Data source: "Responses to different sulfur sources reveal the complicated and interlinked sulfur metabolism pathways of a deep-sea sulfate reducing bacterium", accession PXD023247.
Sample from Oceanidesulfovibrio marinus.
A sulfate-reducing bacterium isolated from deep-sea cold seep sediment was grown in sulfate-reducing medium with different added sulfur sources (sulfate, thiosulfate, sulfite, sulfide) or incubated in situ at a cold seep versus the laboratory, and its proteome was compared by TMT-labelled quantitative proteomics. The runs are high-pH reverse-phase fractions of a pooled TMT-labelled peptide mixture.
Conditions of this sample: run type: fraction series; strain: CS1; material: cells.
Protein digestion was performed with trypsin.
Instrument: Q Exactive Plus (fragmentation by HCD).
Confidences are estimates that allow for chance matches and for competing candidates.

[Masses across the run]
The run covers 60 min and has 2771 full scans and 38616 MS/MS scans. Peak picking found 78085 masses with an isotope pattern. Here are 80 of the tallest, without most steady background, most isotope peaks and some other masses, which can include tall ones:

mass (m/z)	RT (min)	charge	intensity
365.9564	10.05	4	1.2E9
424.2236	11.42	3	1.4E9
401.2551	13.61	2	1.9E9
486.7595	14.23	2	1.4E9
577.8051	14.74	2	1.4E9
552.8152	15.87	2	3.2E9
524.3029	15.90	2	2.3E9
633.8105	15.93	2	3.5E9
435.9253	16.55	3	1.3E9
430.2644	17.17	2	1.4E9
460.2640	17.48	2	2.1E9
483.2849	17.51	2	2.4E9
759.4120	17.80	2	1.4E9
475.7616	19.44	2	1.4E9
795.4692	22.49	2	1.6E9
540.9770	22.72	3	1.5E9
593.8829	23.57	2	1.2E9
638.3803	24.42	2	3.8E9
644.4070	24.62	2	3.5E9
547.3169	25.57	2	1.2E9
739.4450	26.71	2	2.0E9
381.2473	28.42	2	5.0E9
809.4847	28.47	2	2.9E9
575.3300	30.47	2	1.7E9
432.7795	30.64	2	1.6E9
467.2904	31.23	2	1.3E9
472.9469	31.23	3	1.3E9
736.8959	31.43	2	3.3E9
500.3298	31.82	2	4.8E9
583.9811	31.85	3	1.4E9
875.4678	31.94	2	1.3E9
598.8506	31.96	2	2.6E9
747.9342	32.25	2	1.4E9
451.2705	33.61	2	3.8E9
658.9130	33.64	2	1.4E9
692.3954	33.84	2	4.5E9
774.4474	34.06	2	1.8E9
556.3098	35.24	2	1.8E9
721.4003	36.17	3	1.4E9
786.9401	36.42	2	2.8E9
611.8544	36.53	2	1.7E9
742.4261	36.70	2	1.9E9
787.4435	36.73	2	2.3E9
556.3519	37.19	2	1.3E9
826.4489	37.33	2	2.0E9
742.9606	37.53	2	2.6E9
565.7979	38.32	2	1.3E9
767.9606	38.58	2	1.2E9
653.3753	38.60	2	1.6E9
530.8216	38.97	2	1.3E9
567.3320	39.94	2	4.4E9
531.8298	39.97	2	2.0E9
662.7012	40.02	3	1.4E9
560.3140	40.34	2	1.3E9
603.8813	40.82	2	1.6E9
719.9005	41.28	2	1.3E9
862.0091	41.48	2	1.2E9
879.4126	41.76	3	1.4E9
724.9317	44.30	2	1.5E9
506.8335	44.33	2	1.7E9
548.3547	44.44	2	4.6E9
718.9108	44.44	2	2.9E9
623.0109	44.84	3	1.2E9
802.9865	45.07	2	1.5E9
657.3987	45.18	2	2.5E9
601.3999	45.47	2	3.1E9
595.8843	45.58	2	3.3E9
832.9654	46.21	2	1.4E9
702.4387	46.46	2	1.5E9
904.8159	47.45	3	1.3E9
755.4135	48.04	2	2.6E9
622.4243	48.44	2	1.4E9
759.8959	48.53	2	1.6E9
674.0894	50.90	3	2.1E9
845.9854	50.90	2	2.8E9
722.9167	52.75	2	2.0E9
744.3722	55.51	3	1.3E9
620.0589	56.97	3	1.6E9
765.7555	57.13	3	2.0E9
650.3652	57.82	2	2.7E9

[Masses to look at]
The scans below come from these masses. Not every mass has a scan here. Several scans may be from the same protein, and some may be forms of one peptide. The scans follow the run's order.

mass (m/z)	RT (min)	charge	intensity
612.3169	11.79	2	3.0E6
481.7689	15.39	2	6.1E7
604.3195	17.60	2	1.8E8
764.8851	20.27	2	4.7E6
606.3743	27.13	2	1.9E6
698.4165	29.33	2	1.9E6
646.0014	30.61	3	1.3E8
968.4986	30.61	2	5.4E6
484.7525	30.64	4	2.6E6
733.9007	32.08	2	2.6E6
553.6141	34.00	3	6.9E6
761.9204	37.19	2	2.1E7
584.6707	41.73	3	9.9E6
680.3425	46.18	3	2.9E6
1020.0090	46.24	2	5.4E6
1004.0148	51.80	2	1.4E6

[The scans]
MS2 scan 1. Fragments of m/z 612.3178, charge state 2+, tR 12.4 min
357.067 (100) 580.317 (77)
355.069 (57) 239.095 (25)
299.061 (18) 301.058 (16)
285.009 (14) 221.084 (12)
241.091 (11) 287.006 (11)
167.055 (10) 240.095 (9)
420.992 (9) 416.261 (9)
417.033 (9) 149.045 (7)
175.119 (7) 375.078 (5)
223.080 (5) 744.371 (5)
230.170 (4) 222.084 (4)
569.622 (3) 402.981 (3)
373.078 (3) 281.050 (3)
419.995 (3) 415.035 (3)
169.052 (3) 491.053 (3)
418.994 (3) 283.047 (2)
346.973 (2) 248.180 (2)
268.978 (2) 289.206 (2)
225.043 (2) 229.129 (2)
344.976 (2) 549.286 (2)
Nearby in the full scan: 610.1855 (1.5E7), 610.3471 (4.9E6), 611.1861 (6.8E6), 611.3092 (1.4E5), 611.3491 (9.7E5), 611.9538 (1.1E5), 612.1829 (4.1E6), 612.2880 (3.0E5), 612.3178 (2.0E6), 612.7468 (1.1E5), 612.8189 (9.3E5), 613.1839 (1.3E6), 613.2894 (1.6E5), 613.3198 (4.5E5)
Top candidate: [+229.1629]-SASM[+15.9949]ADAVAR
ID confidence: tentative, 50%
Ion assignments:
175.119: y1
229.129: y2-NH3
230.170: cleaved tag
289.206: a1
416.261: y4
580.317: precursor-CH4SO 2+
744.371: b6-CH4SO

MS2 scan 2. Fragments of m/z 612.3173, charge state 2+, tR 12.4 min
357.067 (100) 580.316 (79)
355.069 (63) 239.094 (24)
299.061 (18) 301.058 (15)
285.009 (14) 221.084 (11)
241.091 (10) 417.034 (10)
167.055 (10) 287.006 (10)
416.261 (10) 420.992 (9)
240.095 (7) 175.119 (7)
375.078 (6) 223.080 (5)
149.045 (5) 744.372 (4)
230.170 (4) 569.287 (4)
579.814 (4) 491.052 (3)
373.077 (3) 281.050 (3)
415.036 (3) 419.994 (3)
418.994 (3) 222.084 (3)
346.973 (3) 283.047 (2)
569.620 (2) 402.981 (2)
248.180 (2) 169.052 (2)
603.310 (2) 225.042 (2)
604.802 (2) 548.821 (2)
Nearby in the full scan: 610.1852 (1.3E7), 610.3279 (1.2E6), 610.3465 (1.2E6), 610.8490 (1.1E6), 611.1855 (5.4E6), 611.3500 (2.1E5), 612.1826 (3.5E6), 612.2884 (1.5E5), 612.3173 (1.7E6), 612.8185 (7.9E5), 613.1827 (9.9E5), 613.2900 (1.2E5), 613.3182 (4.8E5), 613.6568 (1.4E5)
Top candidate: [+229.1629]-SASM[+15.9949]ADAVAR
ID confidence: tentative, 45%
Ion assignments:
175.119: y1
230.170: cleaved tag
416.261: y4
580.316: precursor-CH4SO 2+
603.310: precursor-H2O 2+
744.372: b6-CH4SO

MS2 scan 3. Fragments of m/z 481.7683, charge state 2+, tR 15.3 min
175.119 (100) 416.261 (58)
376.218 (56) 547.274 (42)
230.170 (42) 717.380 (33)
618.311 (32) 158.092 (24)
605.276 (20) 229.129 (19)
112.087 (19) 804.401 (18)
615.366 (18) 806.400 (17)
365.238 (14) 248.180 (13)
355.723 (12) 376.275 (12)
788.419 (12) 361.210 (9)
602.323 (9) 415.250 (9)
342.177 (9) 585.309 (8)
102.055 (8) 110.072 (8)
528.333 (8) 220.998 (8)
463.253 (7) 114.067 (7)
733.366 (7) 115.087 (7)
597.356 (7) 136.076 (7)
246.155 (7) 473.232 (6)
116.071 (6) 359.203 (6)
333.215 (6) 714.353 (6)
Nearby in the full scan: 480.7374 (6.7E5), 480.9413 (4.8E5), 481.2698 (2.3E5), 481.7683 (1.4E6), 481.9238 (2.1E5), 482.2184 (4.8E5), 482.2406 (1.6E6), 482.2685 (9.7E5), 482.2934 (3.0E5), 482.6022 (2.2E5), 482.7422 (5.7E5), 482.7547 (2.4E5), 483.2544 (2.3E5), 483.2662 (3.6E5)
Top candidate: [+229.1629]-MADAVAR
ID confidence: good, 95%
Ion assignments:
112.087: immonium R-NH3
158.092: y1-NH3
175.119: y1
229.129: y2-NH3
230.170: cleaved tag
246.155: y2
333.215: a1
361.210: b1
416.261: y4
547.274: b3
602.323: y6
618.311: b4
717.380: b5
788.419: b6

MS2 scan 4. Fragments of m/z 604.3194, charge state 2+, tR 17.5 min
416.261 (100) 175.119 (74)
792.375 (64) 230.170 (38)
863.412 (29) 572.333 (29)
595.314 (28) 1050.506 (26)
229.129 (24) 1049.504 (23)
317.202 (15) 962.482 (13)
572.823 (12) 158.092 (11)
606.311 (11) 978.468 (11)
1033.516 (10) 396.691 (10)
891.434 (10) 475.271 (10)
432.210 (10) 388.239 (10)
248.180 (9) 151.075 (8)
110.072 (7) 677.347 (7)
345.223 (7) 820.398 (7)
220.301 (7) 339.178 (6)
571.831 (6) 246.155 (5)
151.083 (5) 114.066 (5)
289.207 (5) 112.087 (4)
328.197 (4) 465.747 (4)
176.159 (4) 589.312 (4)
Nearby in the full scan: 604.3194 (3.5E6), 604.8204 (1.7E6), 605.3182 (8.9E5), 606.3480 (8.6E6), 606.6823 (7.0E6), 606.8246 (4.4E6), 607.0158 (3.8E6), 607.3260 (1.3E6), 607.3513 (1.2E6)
Against scan 3, the neutral mass is about 245.10 Da heavier. The peaks in common include that scan's y1, y2 and y4. Shifted by that mass: scan 3's b1 to 606.311 (b4 here), b3 to 792.375 (b6 here), b4 to 863.412 (b7 here), b5 to 962.482 (b8 here), b6 to 1033.516 (b9 here).
Top candidate: [+229.1629]-SASMADAVAR
ID confidence: firm, 99%
Ion assignments:
112.087: immonium R-NH3
158.092: y1-NH3
175.119: y1
229.129: y2-NH3
230.170: cleaved tag
246.155: y2
289.207: a1
317.202: b1
328.197: y3-NH3
345.223: y3
388.239: b2
416.261: y4
475.271: b3
595.314: precursor-H2O 2+
606.311: b4
677.347: b5
792.375: b6
820.398: y8
863.412: b7
891.434: y9
962.482: b8
1033.516: b9

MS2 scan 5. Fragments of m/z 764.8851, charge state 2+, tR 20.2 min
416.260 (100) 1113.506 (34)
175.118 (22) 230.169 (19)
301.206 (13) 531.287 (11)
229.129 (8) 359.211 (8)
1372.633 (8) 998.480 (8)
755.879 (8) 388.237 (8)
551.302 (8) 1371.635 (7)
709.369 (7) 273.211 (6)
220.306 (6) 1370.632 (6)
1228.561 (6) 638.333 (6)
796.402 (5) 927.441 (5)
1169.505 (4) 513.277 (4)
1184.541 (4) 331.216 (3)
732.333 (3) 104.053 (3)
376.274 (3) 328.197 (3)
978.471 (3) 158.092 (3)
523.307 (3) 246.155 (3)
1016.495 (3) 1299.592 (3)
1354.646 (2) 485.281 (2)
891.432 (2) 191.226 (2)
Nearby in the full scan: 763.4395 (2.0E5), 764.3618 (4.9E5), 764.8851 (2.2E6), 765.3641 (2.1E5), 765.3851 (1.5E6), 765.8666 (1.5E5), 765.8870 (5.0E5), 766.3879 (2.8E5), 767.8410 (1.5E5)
Compared with scan 4, this peptide measures about 321.13 Da heavier. Recurring here: scan 4's y1, y2, y4 and y9. Shifted by that mass: that scan's b1 to 638.333 (b4 here), b2 to 709.369 (b5 here), b3 to 796.402 (b6 here), b4 to 927.441 (b7 here), b5 to 998.480 (b8 here).
Top candidate: [+229.1629]-ASYSASMADAVAR
ID confidence: firm, 99%
Ion assignments:
104.053: immonium M
158.092: y1-NH3
175.118: y1
229.129: y2-NH3
230.169: cleaved tag
246.155: y2
273.211: a1
301.206: b1
328.197: y3-NH3
388.237: b2
416.260: y4
513.277: y5-H2O
523.307: a3
531.287: y5
551.302: b3
638.333: b4
709.369: b5
755.879: precursor-H2O 2+
796.402: b6
891.432: y9
927.441: b7
978.471: y10
998.480: b8
1113.506: b9
1184.541: b10
1228.561: y12
1354.646: b12

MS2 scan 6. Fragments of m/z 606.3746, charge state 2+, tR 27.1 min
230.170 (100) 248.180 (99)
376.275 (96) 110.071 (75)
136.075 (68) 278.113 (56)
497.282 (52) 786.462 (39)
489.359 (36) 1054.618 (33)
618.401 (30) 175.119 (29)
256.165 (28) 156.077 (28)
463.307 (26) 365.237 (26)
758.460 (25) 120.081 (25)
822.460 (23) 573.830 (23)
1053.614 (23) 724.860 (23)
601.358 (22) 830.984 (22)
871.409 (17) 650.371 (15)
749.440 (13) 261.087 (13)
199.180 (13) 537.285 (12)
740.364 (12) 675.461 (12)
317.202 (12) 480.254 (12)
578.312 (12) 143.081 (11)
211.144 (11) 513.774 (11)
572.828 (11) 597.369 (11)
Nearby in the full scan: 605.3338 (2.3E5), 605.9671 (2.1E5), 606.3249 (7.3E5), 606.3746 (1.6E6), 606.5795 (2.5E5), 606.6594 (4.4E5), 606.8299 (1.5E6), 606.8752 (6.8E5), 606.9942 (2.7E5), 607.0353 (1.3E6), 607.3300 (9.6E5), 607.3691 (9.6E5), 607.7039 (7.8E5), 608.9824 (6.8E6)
Top candidate: [+229.1629]-SGYLVSK[+229.1629]
ID confidence: firm, 98%
Ion assignments:
136.075: immonium Y
230.170: cleaved tag
317.202: b1
376.275: y1
463.307: y2
537.285: b3
597.369: precursor-H2O 2+
650.371: b4
675.461: y4
749.440: b5

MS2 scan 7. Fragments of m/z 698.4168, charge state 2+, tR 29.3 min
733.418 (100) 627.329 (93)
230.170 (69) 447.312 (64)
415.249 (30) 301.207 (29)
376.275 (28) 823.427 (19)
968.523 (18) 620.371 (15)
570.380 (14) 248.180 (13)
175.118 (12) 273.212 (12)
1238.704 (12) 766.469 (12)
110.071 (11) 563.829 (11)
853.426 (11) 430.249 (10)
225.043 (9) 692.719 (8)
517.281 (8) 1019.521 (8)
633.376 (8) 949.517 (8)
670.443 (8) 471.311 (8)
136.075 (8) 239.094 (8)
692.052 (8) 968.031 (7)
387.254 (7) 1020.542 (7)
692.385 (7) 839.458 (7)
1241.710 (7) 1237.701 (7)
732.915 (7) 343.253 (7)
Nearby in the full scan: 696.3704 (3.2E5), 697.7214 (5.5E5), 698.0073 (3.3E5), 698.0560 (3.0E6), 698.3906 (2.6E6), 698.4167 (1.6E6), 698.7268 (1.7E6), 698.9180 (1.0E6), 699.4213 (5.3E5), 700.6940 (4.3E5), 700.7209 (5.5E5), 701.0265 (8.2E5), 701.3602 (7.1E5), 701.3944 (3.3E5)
Top candidate: [+229.1629]-AESIGYVAK[+229.1629]
ID confidence: firm, 99%
Ion assignments:
136.075: immonium Y
230.170: cleaved tag
273.212: a1
301.207: b1
376.275: y1
430.249: b2
447.312: y2
517.281: b3
766.469: y5
949.517: b7

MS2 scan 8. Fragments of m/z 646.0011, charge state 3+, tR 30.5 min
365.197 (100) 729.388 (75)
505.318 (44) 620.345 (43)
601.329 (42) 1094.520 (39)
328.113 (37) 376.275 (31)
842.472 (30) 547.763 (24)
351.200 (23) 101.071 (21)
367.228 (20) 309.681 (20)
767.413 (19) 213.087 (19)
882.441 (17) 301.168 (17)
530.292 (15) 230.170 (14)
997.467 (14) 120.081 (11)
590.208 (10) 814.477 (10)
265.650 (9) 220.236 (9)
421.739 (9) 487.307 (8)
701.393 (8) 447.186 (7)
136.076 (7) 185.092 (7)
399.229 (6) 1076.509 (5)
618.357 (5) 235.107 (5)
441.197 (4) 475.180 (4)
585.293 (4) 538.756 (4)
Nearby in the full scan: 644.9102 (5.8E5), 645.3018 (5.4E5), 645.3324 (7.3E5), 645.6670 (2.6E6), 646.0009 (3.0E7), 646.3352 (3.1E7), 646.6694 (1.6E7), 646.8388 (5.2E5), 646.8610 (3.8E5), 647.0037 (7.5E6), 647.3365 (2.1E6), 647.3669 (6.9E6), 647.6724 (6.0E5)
Top candidate: [+229.1629]-HYAQLPDDFDEK[+229.1629]
ID confidence: firm, 99%
Ion assignments:
101.071: immonium Q
120.081: immonium F
136.076: immonium Y
185.092: int. PD-CO
213.087: int. PD
230.170: cleaved tag
235.107: int. YA
265.650: b2 2+
301.168: b3 2+
328.113: int. PDD
365.197: b4 2+
367.228: b1
376.275: y1
421.739: b5 2+
441.197: int. LPDD
475.180: int. PDDF
487.307: y2-H2O
505.318: y2
530.292: b2
538.756: y7-H2O 2+
547.763: y7 2+
585.293: b8 2+
590.208: int. PDDFD
601.329: b3
620.345: y3
701.393: a4
729.388: b4
767.413: y4
814.477: a5
842.472: b5
882.441: y5
997.467: y6
1076.509: y7-H2O
1094.520: y7

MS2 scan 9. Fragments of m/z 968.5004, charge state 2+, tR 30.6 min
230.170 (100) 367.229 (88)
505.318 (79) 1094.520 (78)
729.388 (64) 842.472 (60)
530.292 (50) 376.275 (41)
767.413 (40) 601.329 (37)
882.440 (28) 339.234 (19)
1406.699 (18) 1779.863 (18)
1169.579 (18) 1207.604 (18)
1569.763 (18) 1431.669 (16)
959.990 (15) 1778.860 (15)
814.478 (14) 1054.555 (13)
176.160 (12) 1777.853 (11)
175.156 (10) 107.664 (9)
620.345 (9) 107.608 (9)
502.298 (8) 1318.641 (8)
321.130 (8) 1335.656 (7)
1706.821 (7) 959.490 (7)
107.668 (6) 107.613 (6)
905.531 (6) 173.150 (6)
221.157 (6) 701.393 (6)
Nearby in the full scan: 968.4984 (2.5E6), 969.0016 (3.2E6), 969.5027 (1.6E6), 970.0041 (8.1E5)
The same neutral mass as scan 8, in a different charge state and at about the same time. Recurring here: scan 8's b4, b5, y1, y2, y3, y4, y5 and y7.
Top candidate: [+229.1629]-HYAQLPDDFDEK[+229.1629]
ID confidence: firm, 99%
Ion assignments:
230.170: cleaved tag
339.234: a1
367.229: b1
376.275: y1
502.298: a2
505.318: y2
530.292: b2
601.329: b3
620.345: y3
701.393: a4
729.388: b4
767.413: y4
814.478: a5
842.472: b5
882.440: y5
959.490: precursor-H2O 2+
959.990: precursor-NH3 2+
1054.555: b7
1094.520: y7
1169.579: b8
1207.604: y8
1318.641: y9-NH3
1335.656: y9
1406.699: y10
1431.669: b10
1569.763: y11

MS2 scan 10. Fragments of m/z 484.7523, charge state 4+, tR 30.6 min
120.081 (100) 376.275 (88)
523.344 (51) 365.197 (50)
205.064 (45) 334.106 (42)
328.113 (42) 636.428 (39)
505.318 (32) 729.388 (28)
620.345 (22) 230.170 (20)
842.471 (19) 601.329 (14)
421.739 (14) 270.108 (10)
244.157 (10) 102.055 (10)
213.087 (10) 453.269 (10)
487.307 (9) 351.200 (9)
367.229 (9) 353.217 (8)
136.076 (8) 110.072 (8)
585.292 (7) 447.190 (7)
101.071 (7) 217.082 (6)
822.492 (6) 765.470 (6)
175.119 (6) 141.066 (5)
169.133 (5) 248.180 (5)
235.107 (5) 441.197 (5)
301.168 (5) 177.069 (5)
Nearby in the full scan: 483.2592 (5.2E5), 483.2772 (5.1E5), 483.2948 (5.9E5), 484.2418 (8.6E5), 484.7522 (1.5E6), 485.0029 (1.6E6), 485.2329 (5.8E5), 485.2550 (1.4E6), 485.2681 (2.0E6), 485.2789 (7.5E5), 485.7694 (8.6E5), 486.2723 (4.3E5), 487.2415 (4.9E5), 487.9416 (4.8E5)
Same neutral mass as scan 8, at another charge and at about the same time. Shared peaks include that scan's b4, b4 2+, b5, b5 2+, b8 2+, y1, y2 and y3.
Top candidate: [+229.1629]-HYAQLPDDFDEK[+229.1629]
ID confidence: firm, 99%
Ion assignments:
101.071: immonium Q
102.055: immonium E
110.072: immonium H
120.081: immonium F
136.076: immonium Y
213.087: int. PD
230.170: cleaved tag
235.107: int. YA
244.157: y2-H2O 2+
301.168: b3 2+
328.113: int. PDD
365.197: b4 2+
367.229: b1
376.275: y1
421.739: b5 2+
441.197: int. LPDD
487.307: y2-H2O
505.318: y2
585.292: b8 2+
601.329: b3
620.345: y3
729.388: b4
842.471: b5

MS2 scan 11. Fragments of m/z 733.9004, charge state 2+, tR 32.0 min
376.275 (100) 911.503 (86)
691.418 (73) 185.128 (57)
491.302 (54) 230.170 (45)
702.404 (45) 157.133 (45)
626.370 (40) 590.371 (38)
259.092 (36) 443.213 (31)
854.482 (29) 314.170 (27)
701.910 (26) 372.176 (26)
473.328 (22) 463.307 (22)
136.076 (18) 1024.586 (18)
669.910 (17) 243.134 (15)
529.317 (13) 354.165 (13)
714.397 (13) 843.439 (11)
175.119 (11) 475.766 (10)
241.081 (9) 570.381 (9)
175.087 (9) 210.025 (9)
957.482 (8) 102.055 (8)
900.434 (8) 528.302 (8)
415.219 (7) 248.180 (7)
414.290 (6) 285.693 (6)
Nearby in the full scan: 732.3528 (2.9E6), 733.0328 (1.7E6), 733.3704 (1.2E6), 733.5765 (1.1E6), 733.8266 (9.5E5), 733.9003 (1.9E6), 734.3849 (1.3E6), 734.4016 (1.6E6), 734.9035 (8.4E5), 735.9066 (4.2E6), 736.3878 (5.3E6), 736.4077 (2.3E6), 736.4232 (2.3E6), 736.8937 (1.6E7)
Top candidate: ALEELGYTVDK[+229.1629]
ID confidence: firm, 99%
Ion assignments:
102.055: immonium E
136.076: immonium Y
157.133: a2
185.128: b2
230.170: cleaved tag
241.081: int. EE-H2O
243.134: int. LE
259.092: int. EE
314.170: b3
354.165: int. LEE-H2O
372.176: int. LEE
376.275: y1
415.219: a4
443.213: b4
491.302: y2
590.371: y3
691.418: y4
854.482: y5
911.503: y6
1024.586: y7

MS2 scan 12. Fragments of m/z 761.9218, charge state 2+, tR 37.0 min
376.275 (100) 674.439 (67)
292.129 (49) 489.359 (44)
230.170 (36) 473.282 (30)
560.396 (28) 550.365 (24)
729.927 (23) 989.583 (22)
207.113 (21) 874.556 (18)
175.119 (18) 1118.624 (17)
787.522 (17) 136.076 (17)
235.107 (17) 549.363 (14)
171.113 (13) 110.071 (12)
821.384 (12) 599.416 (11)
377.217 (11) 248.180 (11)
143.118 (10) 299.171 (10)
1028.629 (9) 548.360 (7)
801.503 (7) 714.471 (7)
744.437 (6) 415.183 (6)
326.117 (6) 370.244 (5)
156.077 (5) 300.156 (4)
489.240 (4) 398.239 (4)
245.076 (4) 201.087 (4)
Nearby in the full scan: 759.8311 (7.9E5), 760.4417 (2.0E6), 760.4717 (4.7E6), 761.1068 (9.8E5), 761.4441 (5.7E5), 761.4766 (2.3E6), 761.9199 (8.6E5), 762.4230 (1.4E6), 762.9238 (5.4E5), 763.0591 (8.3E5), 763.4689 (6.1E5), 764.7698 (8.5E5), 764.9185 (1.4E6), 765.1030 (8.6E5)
Top candidate: AYGLEDSINAIK[+229.1629]
ID confidence: firm, 99%
Ion assignments:
136.076: immonium Y
143.118: int. GL-CO
171.113: int. GL
207.113: a2
230.170: cleaved tag
235.107: b2
245.076: int. ED
292.129: b3
299.171: int. INA
300.156: int. GLE
376.275: y1
415.183: int. GLED
489.359: y2
560.396: y3
674.439: y4
787.522: y5
874.556: y6
989.583: y7
1118.624: y8

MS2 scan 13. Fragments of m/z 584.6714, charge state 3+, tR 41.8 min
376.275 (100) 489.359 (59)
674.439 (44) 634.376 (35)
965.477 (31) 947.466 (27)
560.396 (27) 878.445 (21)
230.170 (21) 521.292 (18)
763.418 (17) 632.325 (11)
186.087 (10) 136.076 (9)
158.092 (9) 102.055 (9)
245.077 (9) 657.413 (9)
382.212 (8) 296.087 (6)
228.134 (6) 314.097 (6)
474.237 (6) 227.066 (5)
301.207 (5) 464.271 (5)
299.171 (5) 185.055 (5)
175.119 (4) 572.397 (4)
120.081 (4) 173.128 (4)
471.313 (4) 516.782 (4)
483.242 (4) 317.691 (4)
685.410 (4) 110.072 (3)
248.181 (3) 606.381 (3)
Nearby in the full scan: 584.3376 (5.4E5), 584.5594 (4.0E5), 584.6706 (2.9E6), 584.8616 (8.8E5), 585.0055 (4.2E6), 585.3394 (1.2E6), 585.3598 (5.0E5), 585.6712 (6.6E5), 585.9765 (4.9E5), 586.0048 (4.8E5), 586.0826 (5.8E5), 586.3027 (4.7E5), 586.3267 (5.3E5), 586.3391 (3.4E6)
Relative to scan 12, this peptide measures about 229.16 Da heavier. The peaks in common include that scan's y1, y2, y3 and y4. Moved by the same mass: that scan's b2 to 464.271, b3 to 521.292.
Top candidate: [+229.1629]-AYGLEDSINAIK[+229.1629]
ID confidence: firm, 99%
Ion assignments:
102.055: immonium E
136.076: immonium Y
158.092: int. NA-CO
186.087: int. NA
227.066: int. ED-H2O
228.134: int. IN
230.170: cleaved tag
245.077: int. ED
299.171: int. INA
301.207: b1
376.275: y1
464.271: b2
489.359: y2
521.292: b3
560.396: y3
606.381: a4
634.376: b4
657.413: y4-NH3
674.439: y4
763.418: b5
878.445: b6
947.466: b7-H2O
965.477: b7

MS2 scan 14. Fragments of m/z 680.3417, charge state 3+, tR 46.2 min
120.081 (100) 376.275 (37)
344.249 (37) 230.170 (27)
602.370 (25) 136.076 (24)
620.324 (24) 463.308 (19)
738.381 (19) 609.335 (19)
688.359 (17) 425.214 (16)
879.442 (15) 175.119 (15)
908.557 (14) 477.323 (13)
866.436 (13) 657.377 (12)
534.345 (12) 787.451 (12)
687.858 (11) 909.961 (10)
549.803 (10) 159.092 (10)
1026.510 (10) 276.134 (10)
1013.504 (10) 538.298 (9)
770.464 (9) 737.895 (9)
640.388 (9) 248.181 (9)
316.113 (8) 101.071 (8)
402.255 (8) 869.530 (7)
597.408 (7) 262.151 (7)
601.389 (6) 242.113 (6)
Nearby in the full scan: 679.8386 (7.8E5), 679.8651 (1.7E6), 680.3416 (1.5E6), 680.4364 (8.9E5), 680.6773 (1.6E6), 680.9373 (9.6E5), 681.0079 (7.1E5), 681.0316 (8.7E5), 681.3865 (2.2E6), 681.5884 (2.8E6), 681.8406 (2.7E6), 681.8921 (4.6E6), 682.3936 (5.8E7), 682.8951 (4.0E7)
Top candidate: [+229.1629]-ATW[+31.9898]TTGFFQEAIYSR
ID confidence: good, 90%
Ion assignments:
101.071: immonium Q
120.081: immonium F
136.076: immonium Y
159.092: immonium W
175.119: y1
230.170: cleaved tag
262.151: y2
276.134: int. FQ
402.255: b2
425.214: y3
538.298: y4
609.335: y5
620.324: b3
738.381: y6
866.436: y7
879.442: b6
1013.504: y8
1026.510: b7

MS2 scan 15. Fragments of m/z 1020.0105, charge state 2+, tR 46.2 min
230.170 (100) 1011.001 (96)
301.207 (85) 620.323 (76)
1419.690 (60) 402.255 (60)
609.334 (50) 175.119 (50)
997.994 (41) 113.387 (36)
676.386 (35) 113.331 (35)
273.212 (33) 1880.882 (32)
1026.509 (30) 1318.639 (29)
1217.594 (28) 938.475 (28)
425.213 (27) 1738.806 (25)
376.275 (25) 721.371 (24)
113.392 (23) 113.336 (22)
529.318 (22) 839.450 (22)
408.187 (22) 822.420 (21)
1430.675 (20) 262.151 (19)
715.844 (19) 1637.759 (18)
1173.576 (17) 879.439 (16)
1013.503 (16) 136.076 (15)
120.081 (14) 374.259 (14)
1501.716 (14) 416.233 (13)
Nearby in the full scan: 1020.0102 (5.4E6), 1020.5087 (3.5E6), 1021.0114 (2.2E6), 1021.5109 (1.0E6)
The same neutral mass as scan 14, at another charge and at about the same time. Recurring here: scan 14's b3, b6, b7, y1, y2, y3, y5 and y8.
Top candidate: [+229.1629]-ATW[+31.9898]TTGFFQEAIYSR
ID confidence: good, 90%
Ion assignments:
120.081: immonium F
136.076: immonium Y
175.119: y1
230.170: cleaved tag
262.151: y2
273.212: a1
301.207: b1
374.259: a2
402.255: b2
408.187: y3-NH3
425.213: y3
609.334: y5
620.323: b3
721.371: b4
822.420: b5
879.439: b6
1011.001: precursor-H2O 2+
1013.503: y8
1026.509: b7
1173.576: b8
1217.594: y10
1318.639: y11
1419.690: y12
1430.675: b10
1501.716: b11
1637.759: y13
1738.806: y14

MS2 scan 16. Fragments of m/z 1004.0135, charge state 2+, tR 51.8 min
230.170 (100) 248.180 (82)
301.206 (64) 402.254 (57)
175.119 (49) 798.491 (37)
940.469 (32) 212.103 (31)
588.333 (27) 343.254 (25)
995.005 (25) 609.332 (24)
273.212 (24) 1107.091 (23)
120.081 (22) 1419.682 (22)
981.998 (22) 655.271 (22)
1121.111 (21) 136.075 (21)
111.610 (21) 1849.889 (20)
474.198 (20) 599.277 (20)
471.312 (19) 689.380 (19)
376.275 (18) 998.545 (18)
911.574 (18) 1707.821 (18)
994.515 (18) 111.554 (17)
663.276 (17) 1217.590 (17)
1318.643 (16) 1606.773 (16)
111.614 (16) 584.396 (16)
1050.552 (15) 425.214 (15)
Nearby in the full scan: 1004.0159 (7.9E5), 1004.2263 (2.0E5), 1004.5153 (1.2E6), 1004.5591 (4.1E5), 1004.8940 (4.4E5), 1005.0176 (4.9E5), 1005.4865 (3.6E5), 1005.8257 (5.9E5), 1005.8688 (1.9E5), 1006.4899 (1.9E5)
Against scan 14, the neutral mass is about 31.99 Da lighter. The peaks in common include that scan's b2, y1, y3 and y5. Moved by the same mass: that scan's b3 to 588.333, b7 to 994.515.
Top candidate: [+229.1629]-ATWTTGFFQEAIYSR
ID confidence: firm, 99%
Ion assignments:
120.081: immonium F
136.075: immonium Y
175.119: y1
230.170: cleaved tag
273.212: a1
301.206: b1
402.254: b2
425.214: y3
588.333: b3
609.332: y5
689.380: b4
994.515: b7
995.005: precursor-H2O 2+
1217.590: y10
1318.643: y11
1419.682: y12

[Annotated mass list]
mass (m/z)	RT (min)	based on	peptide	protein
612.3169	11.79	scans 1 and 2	[+229.1629]-SASM[+15.9949]ADAVAR (only a guess)	proX, if the peptide is right
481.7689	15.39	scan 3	[+229.1629]-MADAVAR	proX
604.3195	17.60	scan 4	[+229.1629]-SASMADAVAR	proX
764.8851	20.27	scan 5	[+229.1629]-ASYSASMADAVAR	proX
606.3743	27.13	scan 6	[+229.1629]-SGYLVSK[+229.1629]	proX
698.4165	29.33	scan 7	[+229.1629]-AESIGYVAK[+229.1629]	proX
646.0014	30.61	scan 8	[+229.1629]-HYAQLPDDFDEK[+229.1629]	proX
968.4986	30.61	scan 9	[+229.1629]-HYAQLPDDFDEK[+229.1629]	proX
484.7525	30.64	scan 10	[+229.1629]-HYAQLPDDFDEK[+229.1629]	proX
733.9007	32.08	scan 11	ALEELGYTVDK[+229.1629]	proX
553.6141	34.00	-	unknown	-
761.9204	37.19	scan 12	AYGLEDSINAIK[+229.1629]	proX
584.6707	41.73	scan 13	[+229.1629]-AYGLEDSINAIK[+229.1629]	proX
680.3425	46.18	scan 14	[+229.1629]-ATW[+31.9898]TTGFFQEAIYSR	proX
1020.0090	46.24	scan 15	[+229.1629]-ATW[+31.9898]TTGFFQEAIYSR	proX
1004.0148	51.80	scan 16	[+229.1629]-ATWTTGFFQEAIYSR	proX

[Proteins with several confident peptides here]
- Scans 3, 4, 5, 6, 7, 8, 9, 10, 11, 12, 13, 14, 15 and 16: 9 peptides of Glycine betaine/L-proline ABC transporter substrate-binding protein ProX (proX, A0A6P1ZF96). These scans cover residues 39-64, 93-113, 118-124 and 176-200 of its 343 residues. Scans 1 and 2 may belong here too.